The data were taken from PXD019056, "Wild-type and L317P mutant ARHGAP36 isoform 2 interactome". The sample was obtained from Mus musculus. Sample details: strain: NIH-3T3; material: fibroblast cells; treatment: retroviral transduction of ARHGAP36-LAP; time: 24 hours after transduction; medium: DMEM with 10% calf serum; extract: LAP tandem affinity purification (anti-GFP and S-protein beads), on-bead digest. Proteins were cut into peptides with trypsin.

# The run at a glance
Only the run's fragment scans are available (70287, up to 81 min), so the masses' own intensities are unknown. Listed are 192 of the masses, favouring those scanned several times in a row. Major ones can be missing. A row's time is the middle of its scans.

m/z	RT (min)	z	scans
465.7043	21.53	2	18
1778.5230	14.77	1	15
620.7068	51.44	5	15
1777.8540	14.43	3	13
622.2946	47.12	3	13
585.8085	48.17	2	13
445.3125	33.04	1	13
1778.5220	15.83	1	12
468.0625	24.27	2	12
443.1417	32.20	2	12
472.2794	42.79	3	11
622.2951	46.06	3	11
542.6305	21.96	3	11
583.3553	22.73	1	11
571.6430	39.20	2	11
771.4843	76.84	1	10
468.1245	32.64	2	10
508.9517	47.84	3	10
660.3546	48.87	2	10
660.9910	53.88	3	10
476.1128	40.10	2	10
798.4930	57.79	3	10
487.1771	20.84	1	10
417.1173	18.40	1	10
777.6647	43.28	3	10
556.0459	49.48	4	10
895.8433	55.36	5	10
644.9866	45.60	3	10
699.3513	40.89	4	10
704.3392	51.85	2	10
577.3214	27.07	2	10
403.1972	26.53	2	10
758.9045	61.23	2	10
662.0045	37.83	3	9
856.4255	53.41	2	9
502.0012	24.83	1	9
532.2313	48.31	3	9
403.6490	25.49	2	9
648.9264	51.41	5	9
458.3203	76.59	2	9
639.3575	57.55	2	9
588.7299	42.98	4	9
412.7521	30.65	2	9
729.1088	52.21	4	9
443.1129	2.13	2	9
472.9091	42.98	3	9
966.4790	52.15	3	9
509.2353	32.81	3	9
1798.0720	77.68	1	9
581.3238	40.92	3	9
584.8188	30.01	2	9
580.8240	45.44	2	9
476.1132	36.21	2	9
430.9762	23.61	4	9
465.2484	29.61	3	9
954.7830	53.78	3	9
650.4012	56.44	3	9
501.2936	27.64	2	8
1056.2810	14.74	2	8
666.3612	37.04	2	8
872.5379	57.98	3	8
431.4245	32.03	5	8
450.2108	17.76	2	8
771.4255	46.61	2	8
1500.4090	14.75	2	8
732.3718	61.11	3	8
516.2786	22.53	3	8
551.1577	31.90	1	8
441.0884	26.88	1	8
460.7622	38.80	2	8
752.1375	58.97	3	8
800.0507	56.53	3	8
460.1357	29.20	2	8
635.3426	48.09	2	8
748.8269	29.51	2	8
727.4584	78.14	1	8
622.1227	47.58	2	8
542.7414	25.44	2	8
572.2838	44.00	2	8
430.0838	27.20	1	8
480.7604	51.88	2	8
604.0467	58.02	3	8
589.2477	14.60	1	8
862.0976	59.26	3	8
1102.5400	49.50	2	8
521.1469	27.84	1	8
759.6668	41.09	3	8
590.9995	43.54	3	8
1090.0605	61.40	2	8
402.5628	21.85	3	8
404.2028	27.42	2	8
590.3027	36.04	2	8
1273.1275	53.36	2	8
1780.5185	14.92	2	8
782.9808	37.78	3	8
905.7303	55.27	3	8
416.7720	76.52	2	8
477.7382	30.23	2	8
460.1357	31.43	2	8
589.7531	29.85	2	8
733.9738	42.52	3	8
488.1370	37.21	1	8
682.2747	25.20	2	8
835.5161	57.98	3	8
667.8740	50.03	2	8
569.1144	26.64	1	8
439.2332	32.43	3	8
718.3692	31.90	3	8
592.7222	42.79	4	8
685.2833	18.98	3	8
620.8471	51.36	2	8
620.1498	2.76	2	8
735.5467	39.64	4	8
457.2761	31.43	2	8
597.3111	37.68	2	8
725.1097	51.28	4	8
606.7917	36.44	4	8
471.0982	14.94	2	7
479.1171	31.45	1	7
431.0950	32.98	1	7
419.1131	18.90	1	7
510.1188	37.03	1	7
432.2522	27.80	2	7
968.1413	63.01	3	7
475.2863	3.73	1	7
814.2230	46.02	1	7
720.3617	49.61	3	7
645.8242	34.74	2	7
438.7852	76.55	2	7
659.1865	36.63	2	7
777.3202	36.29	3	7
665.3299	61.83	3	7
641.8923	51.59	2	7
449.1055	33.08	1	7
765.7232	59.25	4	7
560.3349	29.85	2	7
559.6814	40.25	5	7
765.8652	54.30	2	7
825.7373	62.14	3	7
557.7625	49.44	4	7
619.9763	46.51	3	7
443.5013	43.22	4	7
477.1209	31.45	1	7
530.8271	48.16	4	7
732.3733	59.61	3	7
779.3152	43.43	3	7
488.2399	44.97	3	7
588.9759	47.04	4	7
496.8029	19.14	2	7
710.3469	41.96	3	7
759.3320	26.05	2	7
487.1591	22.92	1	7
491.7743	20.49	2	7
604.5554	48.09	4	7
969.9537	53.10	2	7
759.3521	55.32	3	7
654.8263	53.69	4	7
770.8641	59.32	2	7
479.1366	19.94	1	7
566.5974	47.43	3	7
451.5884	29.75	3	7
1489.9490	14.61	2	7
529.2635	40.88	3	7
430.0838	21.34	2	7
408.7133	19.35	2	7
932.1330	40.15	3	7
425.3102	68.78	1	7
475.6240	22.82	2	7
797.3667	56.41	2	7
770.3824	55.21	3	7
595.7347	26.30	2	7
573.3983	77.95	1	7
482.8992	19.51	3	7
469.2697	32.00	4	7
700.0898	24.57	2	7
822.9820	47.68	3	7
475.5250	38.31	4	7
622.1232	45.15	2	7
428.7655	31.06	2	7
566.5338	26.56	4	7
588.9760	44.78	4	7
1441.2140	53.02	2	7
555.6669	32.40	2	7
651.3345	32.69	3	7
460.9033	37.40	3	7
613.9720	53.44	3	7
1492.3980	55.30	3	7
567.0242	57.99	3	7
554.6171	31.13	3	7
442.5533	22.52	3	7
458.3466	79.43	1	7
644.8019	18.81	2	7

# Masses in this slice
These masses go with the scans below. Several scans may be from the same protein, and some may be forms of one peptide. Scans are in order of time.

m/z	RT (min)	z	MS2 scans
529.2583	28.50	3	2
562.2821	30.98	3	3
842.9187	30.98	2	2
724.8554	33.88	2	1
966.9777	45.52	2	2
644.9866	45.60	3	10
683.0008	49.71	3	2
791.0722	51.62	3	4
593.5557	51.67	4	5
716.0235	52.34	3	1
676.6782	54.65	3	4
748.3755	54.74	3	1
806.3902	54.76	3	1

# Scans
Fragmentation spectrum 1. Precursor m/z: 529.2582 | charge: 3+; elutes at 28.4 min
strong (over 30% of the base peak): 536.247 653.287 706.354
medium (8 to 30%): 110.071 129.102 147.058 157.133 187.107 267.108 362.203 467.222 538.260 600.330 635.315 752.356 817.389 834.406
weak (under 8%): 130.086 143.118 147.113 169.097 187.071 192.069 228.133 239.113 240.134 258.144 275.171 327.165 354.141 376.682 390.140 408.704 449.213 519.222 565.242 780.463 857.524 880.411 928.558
What each peak is: 147.113: y_1; 275.171: y_2; 362.203: y_3; 536.247: y_4; 635.315: y_5; 706.354: y_6; 834.406: y_7; 267.108: b_2; 354.141: b_3; 467.222: b_4; 538.260: b_5; 653.287: b_6; 752.356: b_7; 376.682: b_7++; 880.411: b_8; 129.102: y_1-H2O; 130.086: y_1-NH3; 258.144: y_2-NH3; 519.222: y_4-NH3; 817.389: y_7-NH3; 408.704: y_7-H2O++; 449.213: b_4-H2O; 239.113: a_2; 187.071: int. AD; 228.133: int. VQ; 390.140: int. C(pam)SQ; 110.071: immonium H
Candidate sequences:
1) HESLADVQAVC(pam)SQK (prob. 99%)
From: Ribonuclease pancreatic (RNASE1, P61823, Bos taurus), a common contaminant

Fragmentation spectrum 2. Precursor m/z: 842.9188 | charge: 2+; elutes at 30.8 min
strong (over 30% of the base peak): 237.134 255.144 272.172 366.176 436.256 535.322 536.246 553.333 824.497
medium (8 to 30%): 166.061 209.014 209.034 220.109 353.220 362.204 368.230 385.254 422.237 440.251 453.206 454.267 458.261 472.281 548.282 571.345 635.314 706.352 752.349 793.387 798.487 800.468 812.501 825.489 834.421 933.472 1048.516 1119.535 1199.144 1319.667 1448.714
Compared with scan 1, this peptide measures about 99.07 Da heavier. The peaks in common include that scan's y_3, y_4, y_5, y_6 and y_7. Shifted by that mass: that scan's b_2 to 366.176 (b_3 here), b_3 to 453.206 (b_4 here), b_6 to 752.349 (b_7 here).
What each peak is: 362.204: y_3; 536.246: y_4; 635.314: y_5; 706.352: y_6; 834.421: y_7; 933.472: y_8; 1048.516: y_9; 1119.535: y_10; 1319.667: y_12; 1448.714: y_13; 793.387: y_14++; 237.134: b_2; 366.176: b_3; 453.206: b_4; 752.349: b_7; 548.282: b_5-H2O
Candidate sequences:
1) VHESLADVQAVC(pam)SQK (prob. 99%)
From: Ribonuclease pancreatic (RNASE1, P61823, Bos taurus), a common contaminant

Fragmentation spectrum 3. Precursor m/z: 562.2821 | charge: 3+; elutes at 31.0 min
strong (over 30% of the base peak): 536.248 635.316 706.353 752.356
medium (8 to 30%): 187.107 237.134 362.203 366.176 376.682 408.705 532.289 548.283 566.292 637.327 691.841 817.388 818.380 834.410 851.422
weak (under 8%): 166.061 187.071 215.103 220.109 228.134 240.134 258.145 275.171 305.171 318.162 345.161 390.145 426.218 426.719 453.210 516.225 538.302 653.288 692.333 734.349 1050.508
The same neutral mass as scan 2, at another charge and at about the same time. Recurring here: that scan's b_3, b_4, b_7, y_3, y_4, y_5, y_6 and y_7.
What each peak is: 275.171: y_2; 362.203: y_3; 536.248: y_4; 635.316: y_5; 318.162: y_5++; 706.353: y_6; 834.410: y_7; 237.134: b_2; 366.176: b_3; 453.210: b_4; 566.292: b_5; 637.327: b_6; 752.356: b_7; 376.682: b_7++; 851.422: b_8; 426.218: b_8++; 258.145: y_2-NH3; 817.388: y_7-NH3; 408.705: y_7-H2O++; 548.283: b_5-H2O; 734.349: b_7-H2O; 187.071: int. AD; 187.107: int. DV-CO; 215.103: int. DV; 228.134: int. VQ; 345.161: int. AVC(pam); 390.145: int. C(pam)SQ; 426.719: b_8++ isotope
Candidate sequences:
1) VHESLADVQAVC(pam)SQK (prob. 99%)
From: Ribonuclease pancreatic (RNASE1, P61823, Bos taurus), a common contaminant

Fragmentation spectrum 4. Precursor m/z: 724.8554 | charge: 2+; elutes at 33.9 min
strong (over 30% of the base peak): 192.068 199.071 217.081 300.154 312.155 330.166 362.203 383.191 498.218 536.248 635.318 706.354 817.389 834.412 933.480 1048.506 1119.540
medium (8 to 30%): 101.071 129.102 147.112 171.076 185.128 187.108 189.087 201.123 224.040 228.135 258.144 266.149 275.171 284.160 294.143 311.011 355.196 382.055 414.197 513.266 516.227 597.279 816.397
Compared with scan 1, the neutral mass is about 137.06 Da lighter. Recurring here: scan 1's y_1, y_2, y_3, y_4, y_5, y_6 and y_7. Moved by the same mass: that scan's b_3 to 217.081 (b_2 here), b_4 to 330.166 (b_3 here), b_6 to 516.227 (b_5 here).
What each peak is: 147.112: y_1; 275.171: y_2; 362.203: y_3; 536.248: y_4; 635.318: y_5; 706.354: y_6; 834.412: y_7; 933.480: y_8; 1048.506: y_9; 1119.540: y_10; 217.081: b_2; 330.166: b_3; 516.227: b_5; 129.102: y_1-H2O; 258.144: y_2-NH3; 816.397: y_7-H2O; 817.389: y_7-NH3; 199.071: b_2-H2O; 312.155: b_3-H2O; 383.191: b_4-H2O; 498.218: b_5-H2O; 189.087: a_2; 185.128: int. LA; 201.123: int. SL; 228.135: int. VQ; 300.154: int. LAD; 414.197: int. ADVQ; 101.071: immonium Q
Candidate sequences:
1) ESLADVQAVC(pam)SQK (prob. 99%)
From: Ribonuclease pancreatic (RNASE1, P61823, Bos taurus), a common contaminant

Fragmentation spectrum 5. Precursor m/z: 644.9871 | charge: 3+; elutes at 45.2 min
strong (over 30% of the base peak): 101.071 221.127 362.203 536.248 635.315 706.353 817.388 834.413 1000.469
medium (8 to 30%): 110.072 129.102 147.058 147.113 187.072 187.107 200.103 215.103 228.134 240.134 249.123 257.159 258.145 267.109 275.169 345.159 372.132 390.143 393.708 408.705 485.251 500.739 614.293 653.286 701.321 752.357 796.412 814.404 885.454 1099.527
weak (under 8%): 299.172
Relative to scan 3, this peptide measures about 248.12 Da heavier. The peaks in common include scan 3's y_2, y_3, y_4, y_5, y_6 and y_7. Moved by the same mass: scan 3's b_2 to 485.251 (b_4 here), b_3 to 614.293 (b_5 here), b_4 to 701.321 (b_6 here), b_5 to 814.404 (b_7 here), b_6 to 885.454 (b_8 here).
What each peak is: 147.113: y_1; 275.169: y_2; 362.203: y_3; 536.248: y_4; 635.315: y_5; 706.353: y_6; 834.413: y_7; 249.123: b_2; 485.251: b_4; 614.293: b_5; 701.321: b_6; 814.404: b_7; 885.454: b_8; 1000.469: b_9; 500.739: b_9++; 1099.527: b_10; 129.102: y_1-H2O; 257.159: y_2-H2O; 258.145: y_2-NH3; 817.388: y_7-NH3; 408.705: y_7-H2O++; 221.127: a_2; 187.072: int. AD; 187.107: int. DV-CO; 200.103: int. QA; 215.103: int. DV; 228.134: int. VQ; 267.109: int. HE; 299.172: int. VQA; 345.159: int. AVC(pam); 372.132: int. C(pam)SQ-H2O; 390.143: int. C(pam)SQ; 101.071: immonium Q; 110.072: immonium H
Candidate sequences:
1) TFVHESLADVQAVC(pam)SQK (prob. 99%)
From: Ribonuclease pancreatic (RNASE1, P61823, Bos taurus), a common contaminant

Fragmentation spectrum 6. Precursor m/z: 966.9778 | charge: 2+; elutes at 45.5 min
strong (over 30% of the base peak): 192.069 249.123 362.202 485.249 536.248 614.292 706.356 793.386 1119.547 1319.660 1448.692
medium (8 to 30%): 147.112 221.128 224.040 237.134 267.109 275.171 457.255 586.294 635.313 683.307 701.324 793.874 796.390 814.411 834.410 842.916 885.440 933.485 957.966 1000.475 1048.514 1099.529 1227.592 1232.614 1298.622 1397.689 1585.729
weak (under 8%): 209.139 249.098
The same neutral mass as scan 5, at another charge and at about the same time. The peaks in common include scan 5's b_10, y_1, y_2, y_3, y_4, y_5, y_6 and y_7.
What each peak is: 147.112: y_1; 275.171: y_2; 362.202: y_3; 536.248: y_4; 635.313: y_5; 706.356: y_6; 834.410: y_7; 933.485: y_8; 1048.514: y_9; 1119.547: y_10; 1232.614: y_11; 1319.660: y_12; 1448.692: y_13; 793.386: y_14++; 842.916: y_15++; 249.123: b_2; 485.249: b_4; 614.292: b_5; 701.324: b_6; 814.411: b_7; 885.440: b_8; 1000.475: b_9; 1099.529: b_10; 1227.592: b_11; 1298.622: b_12; 1397.689: b_13; 683.307: b_6-H2O; 796.390: b_7-H2O; 221.128: a_2; 457.255: a_4; 586.294: a_5; 957.966: precursor-H2O++; 209.139: int. VH-CO; 237.134: int. VH; 249.098: int. HE-H2O; 267.109: int. HE
Candidate sequences:
1) TFVHESLADVQAVC(pam)SQK (prob. 99%)
From: Ribonuclease pancreatic (RNASE1, P61823, Bos taurus), a common contaminant

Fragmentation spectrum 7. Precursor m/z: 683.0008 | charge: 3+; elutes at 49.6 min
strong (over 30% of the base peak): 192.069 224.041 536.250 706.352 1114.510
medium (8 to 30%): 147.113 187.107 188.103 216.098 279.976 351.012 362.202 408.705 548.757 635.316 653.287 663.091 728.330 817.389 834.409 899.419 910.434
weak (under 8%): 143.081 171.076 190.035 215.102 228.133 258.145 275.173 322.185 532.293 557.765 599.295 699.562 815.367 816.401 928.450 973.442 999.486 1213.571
Relative to scan 6, this peptide measures about 114.04 Da heavier. Recurring here: scan 6's y_1, y_2, y_3, y_4, y_5, y_6 and y_7. Shifted by that mass: that scan's b_4 to 599.295 (b_5 here), b_5 to 728.330 (b_6 here), b_6 to 815.367 (b_7 here), b_7 to 928.450 (b_8 here), b_8 to 999.486 (b_9 here).
What each peak is: 147.113: y_1; 275.173: y_2; 362.202: y_3; 536.250: y_4; 635.316: y_5; 706.352: y_6; 834.409: y_7; 216.098: b_2; 599.295: b_5; 728.330: b_6; 815.367: b_7; 928.450: b_8; 999.486: b_9; 1114.510: b_10; 557.765: b_10++; 1213.571: b_11; 258.145: y_2-NH3; 816.401: y_7-H2O; 817.389: y_7-NH3; 408.705: y_7-H2O++; 910.434: b_8-H2O; 548.757: b_10-H2O++; 188.103: a_2; 187.107: int. DV-CO; 215.102: int. DV; 228.133: int. VQ
Candidate sequences:
1) NTFVHESLADVQAVC(pam)SQK (prob. 99%)
From: Ribonuclease pancreatic (RNASE1, P61823, Bos taurus), a common contaminant

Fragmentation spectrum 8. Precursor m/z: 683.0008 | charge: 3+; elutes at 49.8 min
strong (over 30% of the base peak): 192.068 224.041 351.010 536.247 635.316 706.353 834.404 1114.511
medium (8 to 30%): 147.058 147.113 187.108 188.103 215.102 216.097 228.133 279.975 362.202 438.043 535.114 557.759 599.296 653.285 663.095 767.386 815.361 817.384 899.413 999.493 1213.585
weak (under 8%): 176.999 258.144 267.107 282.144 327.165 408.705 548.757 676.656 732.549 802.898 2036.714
The same precursor as scan 7 and at about the same time. The peaks in common include that scan's b_10++, b_11, y_1, y_3, y_4, y_5, y_6 and y_7.
What each peak is: 147.113: y_1; 362.202: y_3; 536.247: y_4; 635.316: y_5; 706.353: y_6; 834.404: y_7; 216.097: b_2; 599.296: b_5; 815.361: b_7; 999.493: b_9; 1114.511: b_10; 557.759: b_10++; 1213.585: b_11; 258.144: y_2-NH3; 817.384: y_7-NH3; 408.705: y_7-H2O++; 548.757: b_10-H2O++; 188.103: a_2; 187.108: int. DV-CO; 215.102: int. DV; 228.133: int. VQ; 267.107: int. HE
Candidate sequences:
1) NTFVHESLADVQAVC(pam)SQK (prob. 99%)
From: Ribonuclease pancreatic (RNASE1, P61823, Bos taurus), a common contaminant

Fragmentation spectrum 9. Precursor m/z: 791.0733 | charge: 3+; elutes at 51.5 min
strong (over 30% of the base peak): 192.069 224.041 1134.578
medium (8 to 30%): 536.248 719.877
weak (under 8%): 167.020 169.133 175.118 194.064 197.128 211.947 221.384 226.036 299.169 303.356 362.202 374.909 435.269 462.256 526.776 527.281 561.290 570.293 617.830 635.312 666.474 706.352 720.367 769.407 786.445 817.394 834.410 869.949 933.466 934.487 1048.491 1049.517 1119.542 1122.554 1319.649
Relative to scan 7, the neutral mass is about 324.22 Da heavier. Shared peaks include scan 7's y_3, y_4, y_5, y_6 and y_7. Moved by the same mass, divided by the ion's charge: scan 7's b_10++ to 719.877 (b_13++ here).
What each peak is: 362.202: y_3; 536.248: y_4; 635.312: y_5; 706.352: y_6; 834.410: y_7; 933.466: y_8; 1048.491: y_9; 1119.542: y_10; 1319.649: y_12; 786.445: b_7; 462.256: b_8++; 526.776: b_9++; 570.293: b_10++; 719.877: b_13++; 769.407: b_14++; 817.394: y_7-NH3; 1122.554: b_10-NH3; 561.290: b_10-H2O++; 617.830: b_11-H2O++; 299.169: int. VQA; 527.281: b_9++ isotope
Candidate sequences:
1) KPVNTFVHESLADVQAVC(pam)SQK (prob. 99%)
From: Ribonuclease pancreatic (RNASE1, P61823, Bos taurus), a common contaminant

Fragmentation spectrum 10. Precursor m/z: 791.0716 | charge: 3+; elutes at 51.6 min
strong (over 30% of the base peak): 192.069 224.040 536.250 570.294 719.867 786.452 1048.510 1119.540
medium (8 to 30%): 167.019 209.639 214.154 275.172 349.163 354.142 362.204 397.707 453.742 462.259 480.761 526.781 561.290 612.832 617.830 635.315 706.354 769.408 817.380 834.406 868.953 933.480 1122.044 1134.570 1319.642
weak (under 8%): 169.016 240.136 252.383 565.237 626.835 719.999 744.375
Same precursor as scan 9 and at about the same time. Shared peaks include that scan's y_4, y_5, y_6, y_7, y_8, y_9, y_10 and y_12.
What each peak is: 275.172: y_2; 362.204: y_3; 536.250: y_4; 635.315: y_5; 706.354: y_6; 834.406: y_7; 933.480: y_8; 1048.510: y_9; 1119.540: y_10; 1319.642: y_12; 1122.044: y_20++; 786.452: b_7; 462.259: b_8++; 526.781: b_9++; 570.294: b_10++; 626.835: b_11++; 719.867: b_13++; 769.408: b_14++; 868.953: b_16++; 817.380: y_7-NH3; 453.742: b_8-NH3++; 561.290: b_10-H2O++; 617.830: b_11-H2O++; 354.142: int. HES
Candidate sequences:
1) KPVNTFVHESLADVQAVC(pam)SQK (prob. 99%)
From: Ribonuclease pancreatic (RNASE1, P61823, Bos taurus), a common contaminant

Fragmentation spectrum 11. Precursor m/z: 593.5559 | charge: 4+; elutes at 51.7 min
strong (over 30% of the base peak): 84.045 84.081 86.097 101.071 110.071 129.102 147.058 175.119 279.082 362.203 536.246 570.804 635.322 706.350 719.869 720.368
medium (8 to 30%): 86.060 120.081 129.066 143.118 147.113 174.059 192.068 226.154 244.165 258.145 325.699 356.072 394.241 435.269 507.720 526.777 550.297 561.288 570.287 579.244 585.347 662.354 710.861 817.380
Same neutral mass as scan 10, in a different charge state and at about the same time. The peaks in common include scan 10's b_9++, b_10++, b_13++, y_3, y_4, y_5 and y_6.
What each peak is: 147.113: y_1; 362.203: y_3; 536.246: y_4; 635.322: y_5; 706.350: y_6; 226.154: b_2; 526.777: b_9++; 570.287: b_10++; 662.354: b_12++; 719.869: b_13++; 129.102: y_1-H2O; 258.145: y_2-NH3; 817.380: y_7-NH3; 561.288: b_10-H2O++; 710.861: b_13-H2O++; 84.045: immonium E-H2O; 84.081: immonium K-NH3; 86.097: immonium L/I; 101.071: immonium Q; 110.071: immonium H; 120.081: immonium F; 720.368: b_13++ isotope
Candidate sequences:
1) KPVNTFVHESLADVQAVC(pam)SQK (prob. 99%)
From: Ribonuclease pancreatic (RNASE1, P61823, Bos taurus), a common contaminant

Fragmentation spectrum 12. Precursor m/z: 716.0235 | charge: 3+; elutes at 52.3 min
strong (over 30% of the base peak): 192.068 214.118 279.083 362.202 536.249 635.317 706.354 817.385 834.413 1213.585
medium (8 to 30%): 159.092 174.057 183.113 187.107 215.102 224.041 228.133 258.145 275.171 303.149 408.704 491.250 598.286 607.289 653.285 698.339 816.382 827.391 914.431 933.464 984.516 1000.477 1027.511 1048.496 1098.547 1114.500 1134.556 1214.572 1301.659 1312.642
Compared with scan 7, the neutral mass is about 99.07 Da heavier. Shared peaks include that scan's y_2, y_3, y_4, y_5, y_6 and y_7. Moved by the same mass: scan 7's b_6 to 827.391 (b_7 here), b_7 to 914.431 (b_8 here), b_8 to 1027.511 (b_9 here), b_9 to 1098.547 (b_10 here), b_10 to 1213.585 (b_11 here).
What each peak is: 275.171: y_2; 362.202: y_3; 536.249: y_4; 635.317: y_5; 706.354: y_6; 834.413: y_7; 933.464: y_8; 1048.496: y_9; 214.118: b_2; 827.391: b_7; 914.431: b_8; 1027.511: b_9; 1098.547: b_10; 1213.585: b_11; 607.289: b_11++; 1312.642: b_12; 1000.477: b_18++; 258.145: y_2-NH3; 817.385: y_7-NH3; 408.704: y_7-H2O++; 1301.659: y_12-H2O; 598.286: b_11-H2O++; 187.107: int. DV-CO; 215.102: int. DV; 228.133: int. VQ
Candidate sequences:
1) VNTFVHESLADVQAVC(pam)SQK (prob. 99%)
From: Ribonuclease pancreatic (RNASE1, P61823, Bos taurus), a common contaminant

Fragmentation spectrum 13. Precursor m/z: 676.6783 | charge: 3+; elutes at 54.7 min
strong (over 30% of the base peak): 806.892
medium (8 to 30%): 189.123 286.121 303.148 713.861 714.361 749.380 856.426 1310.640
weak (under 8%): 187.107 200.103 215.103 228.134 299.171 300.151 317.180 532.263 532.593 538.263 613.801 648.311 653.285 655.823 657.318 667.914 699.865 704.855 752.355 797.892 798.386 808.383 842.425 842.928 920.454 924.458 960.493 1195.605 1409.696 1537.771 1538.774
What each peak is: 189.123: y_2; 317.180: y_3; 303.148: b_2; 714.361: b_6; 960.493: b_8; 613.801: b_10++; 657.318: b_11++; 713.861: b_12++; 749.380: b_13++; 806.892: b_14++; 856.426: b_15++; 920.454: b_16++; 299.171: y_3-H2O; 300.151: y_3-NH3; 286.121: b_2-NH3; 648.311: b_11-H2O++; 1409.696: b_12-NH3; 704.855: b_12-H2O++; 797.892: b_14-H2O++; 798.386: b_14-NH3++; 187.107: int. DV-CO; 200.103: int. QA; 215.103: int. DV; 228.134: int. VQ
Candidate sequences:
1) C(pam)KPVNTFVHESLADVQAV (prob. 99%)
From: Ribonuclease pancreatic (RNASE1, P61823, Bos taurus), a common contaminant

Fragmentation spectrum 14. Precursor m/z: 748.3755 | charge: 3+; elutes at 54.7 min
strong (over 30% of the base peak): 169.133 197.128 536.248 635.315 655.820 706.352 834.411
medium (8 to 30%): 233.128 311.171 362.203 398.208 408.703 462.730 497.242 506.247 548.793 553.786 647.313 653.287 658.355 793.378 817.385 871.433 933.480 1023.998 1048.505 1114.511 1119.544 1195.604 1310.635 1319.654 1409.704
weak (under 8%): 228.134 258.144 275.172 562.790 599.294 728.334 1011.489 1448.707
Compared with scan 12, this peptide measures about 97.06 Da heavier. Shared peaks include that scan's y_2, y_3, y_4, y_5, y_6, y_7, y_8 and y_9. Moved by the same mass, divided by the ion's charge: scan 12's b_2 to 311.171 (b_3 here), b_8 to 1011.489 (b_9 here), b_10 to 1195.604 (b_11 here), b_11 to 1310.635 (b_12 here), b_11++ to 655.820 (b_12++ here).
What each peak is: 275.172: y_2; 362.203: y_3; 536.248: y_4; 635.315: y_5; 706.352: y_6; 834.411: y_7; 933.480: y_8; 1048.505: y_9; 1119.544: y_10; 1319.654: y_12; 1448.707: y_13; 793.378: y_14++; 1023.998: y_18++; 197.128: b_2; 311.171: b_3; 658.355: b_6; 398.208: b_7++; 462.730: b_8++; 1011.489: b_9; 506.247: b_9++; 562.790: b_10++; 1195.604: b_11; 1310.635: b_12; 655.820: b_12++; 1409.704: b_13; 258.144: y_2-NH3; 817.385: y_7-NH3; 408.703: y_7-H2O++; 497.242: b_9-H2O++; 553.786: b_10-H2O++; 647.313: b_12-NH3++; 169.133: a_2; 228.134: int. VQ
Candidate sequences:
1) PVNTFVHESLADVQAVC(pam)SQK (prob. 99%)
From: Ribonuclease pancreatic (RNASE1, P61823, Bos taurus), a common contaminant

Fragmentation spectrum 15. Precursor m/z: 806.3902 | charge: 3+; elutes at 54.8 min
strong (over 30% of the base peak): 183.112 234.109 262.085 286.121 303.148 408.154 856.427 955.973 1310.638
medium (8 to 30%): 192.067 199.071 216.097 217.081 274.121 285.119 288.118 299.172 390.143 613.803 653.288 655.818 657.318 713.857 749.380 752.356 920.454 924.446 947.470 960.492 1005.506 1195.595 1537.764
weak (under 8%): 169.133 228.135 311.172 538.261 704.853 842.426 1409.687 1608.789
Against scan 13, this peptide measures about 389.14 Da heavier. Recurring here: scan 13's b_2, b_8, b_10++, b_11++, b_12++, b_13++, b_15++ and b_16++.
What each peak is: 234.109: y_2; 408.154: y_3; 303.148: b_2; 960.492: b_8; 613.803: b_10++; 657.318: b_11++; 713.857: b_12++; 749.380: b_13++; 856.427: b_15++; 920.454: b_16++; 955.973: b_17++; 1005.506: b_18++; 216.097: y_2-H2O; 217.081: y_2-NH3; 390.143: y_3-H2O; 286.121: b_2-NH3; 1409.687: b_12-NH3; 704.853: b_12-H2O++; 228.135: int. VQ; 262.085: int. C(pam)S; 274.121: int. VC(pam); 299.172: int. VQA; 311.172: int. PVN
Candidate sequences:
1) C(pam)KPVNTFVHESLADVQAVC(pam)SQ (prob. 99%)
From: Ribonuclease pancreatic (RNASE1, P61823, Bos taurus), a common contaminant

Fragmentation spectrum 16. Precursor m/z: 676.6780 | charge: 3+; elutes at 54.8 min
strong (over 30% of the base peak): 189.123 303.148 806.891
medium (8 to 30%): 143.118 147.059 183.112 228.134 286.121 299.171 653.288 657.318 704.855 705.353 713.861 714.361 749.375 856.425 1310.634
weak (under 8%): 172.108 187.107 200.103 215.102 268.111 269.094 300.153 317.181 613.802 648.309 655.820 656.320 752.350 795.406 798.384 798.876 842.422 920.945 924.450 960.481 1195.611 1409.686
The same precursor as scan 13 and at about the same time. The peaks in common include scan 13's b_10++, b_11++, b_12++, b_13++, b_14++, b_15++, y_2 and y_3.
What each peak is: 189.123: y_2; 317.181: y_3; 303.148: b_2; 714.361: b_6; 613.802: b_10++; 657.318: b_11++; 713.861: b_12++; 749.375: b_13++; 806.891: b_14++; 856.425: b_15++; 299.171: y_3-H2O; 300.153: y_3-NH3; 286.121: b_2-NH3; 648.309: b_11-H2O++; 1409.686: b_12-NH3; 704.855: b_12-H2O++; 705.353: b_12-NH3++; 798.384: b_14-NH3++; 147.059: a_1; 172.108: int. QA-CO; 187.107: int. DV-CO; 200.103: int. QA; 215.102: int. DV; 228.134: int. VQ
Candidate sequences:
1) C(pam)KPVNTFVHESLADVQAV (prob. 99%)
From: Ribonuclease pancreatic (RNASE1, P61823, Bos taurus), a common contaminant

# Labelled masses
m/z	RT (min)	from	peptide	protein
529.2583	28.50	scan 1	HESLADVQAVC(pam)SQK	RNASE1 of Bos taurus, a contaminant
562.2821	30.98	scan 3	VHESLADVQAVC(pam)SQK	RNASE1 of Bos taurus, a contaminant
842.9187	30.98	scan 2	VHESLADVQAVC(pam)SQK	RNASE1 of Bos taurus, a contaminant
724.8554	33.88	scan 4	ESLADVQAVC(pam)SQK	RNASE1 of Bos taurus, a contaminant
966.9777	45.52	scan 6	TFVHESLADVQAVC(pam)SQK	RNASE1 of Bos taurus, a contaminant
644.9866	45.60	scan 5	TFVHESLADVQAVC(pam)SQK	RNASE1 of Bos taurus, a contaminant
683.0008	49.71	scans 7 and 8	NTFVHESLADVQAVC(pam)SQK	RNASE1 of Bos taurus, a contaminant
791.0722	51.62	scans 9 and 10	KPVNTFVHESLADVQAVC(pam)SQK	RNASE1 of Bos taurus, a contaminant
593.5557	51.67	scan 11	KPVNTFVHESLADVQAVC(pam)SQK	RNASE1 of Bos taurus, a contaminant
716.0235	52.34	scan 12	VNTFVHESLADVQAVC(pam)SQK	RNASE1 of Bos taurus, a contaminant
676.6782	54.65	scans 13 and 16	C(pam)KPVNTFVHESLADVQAV	RNASE1 of Bos taurus, a contaminant
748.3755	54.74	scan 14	PVNTFVHESLADVQAVC(pam)SQK	RNASE1 of Bos taurus, a contaminant
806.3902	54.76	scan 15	C(pam)KPVNTFVHESLADVQAVC(pam)SQ	RNASE1 of Bos taurus, a contaminant

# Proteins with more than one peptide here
- Scans 1, 2, 3, 4, 5, 6, 7, 8, 9, 10, 11, 12, 13, 14, 15 and 16: 10 peptides of Ribonuclease pancreatic (RNASE1, P61823, Bos taurus), a common contaminant. These scans cover residues 66-87 of its 150 residues.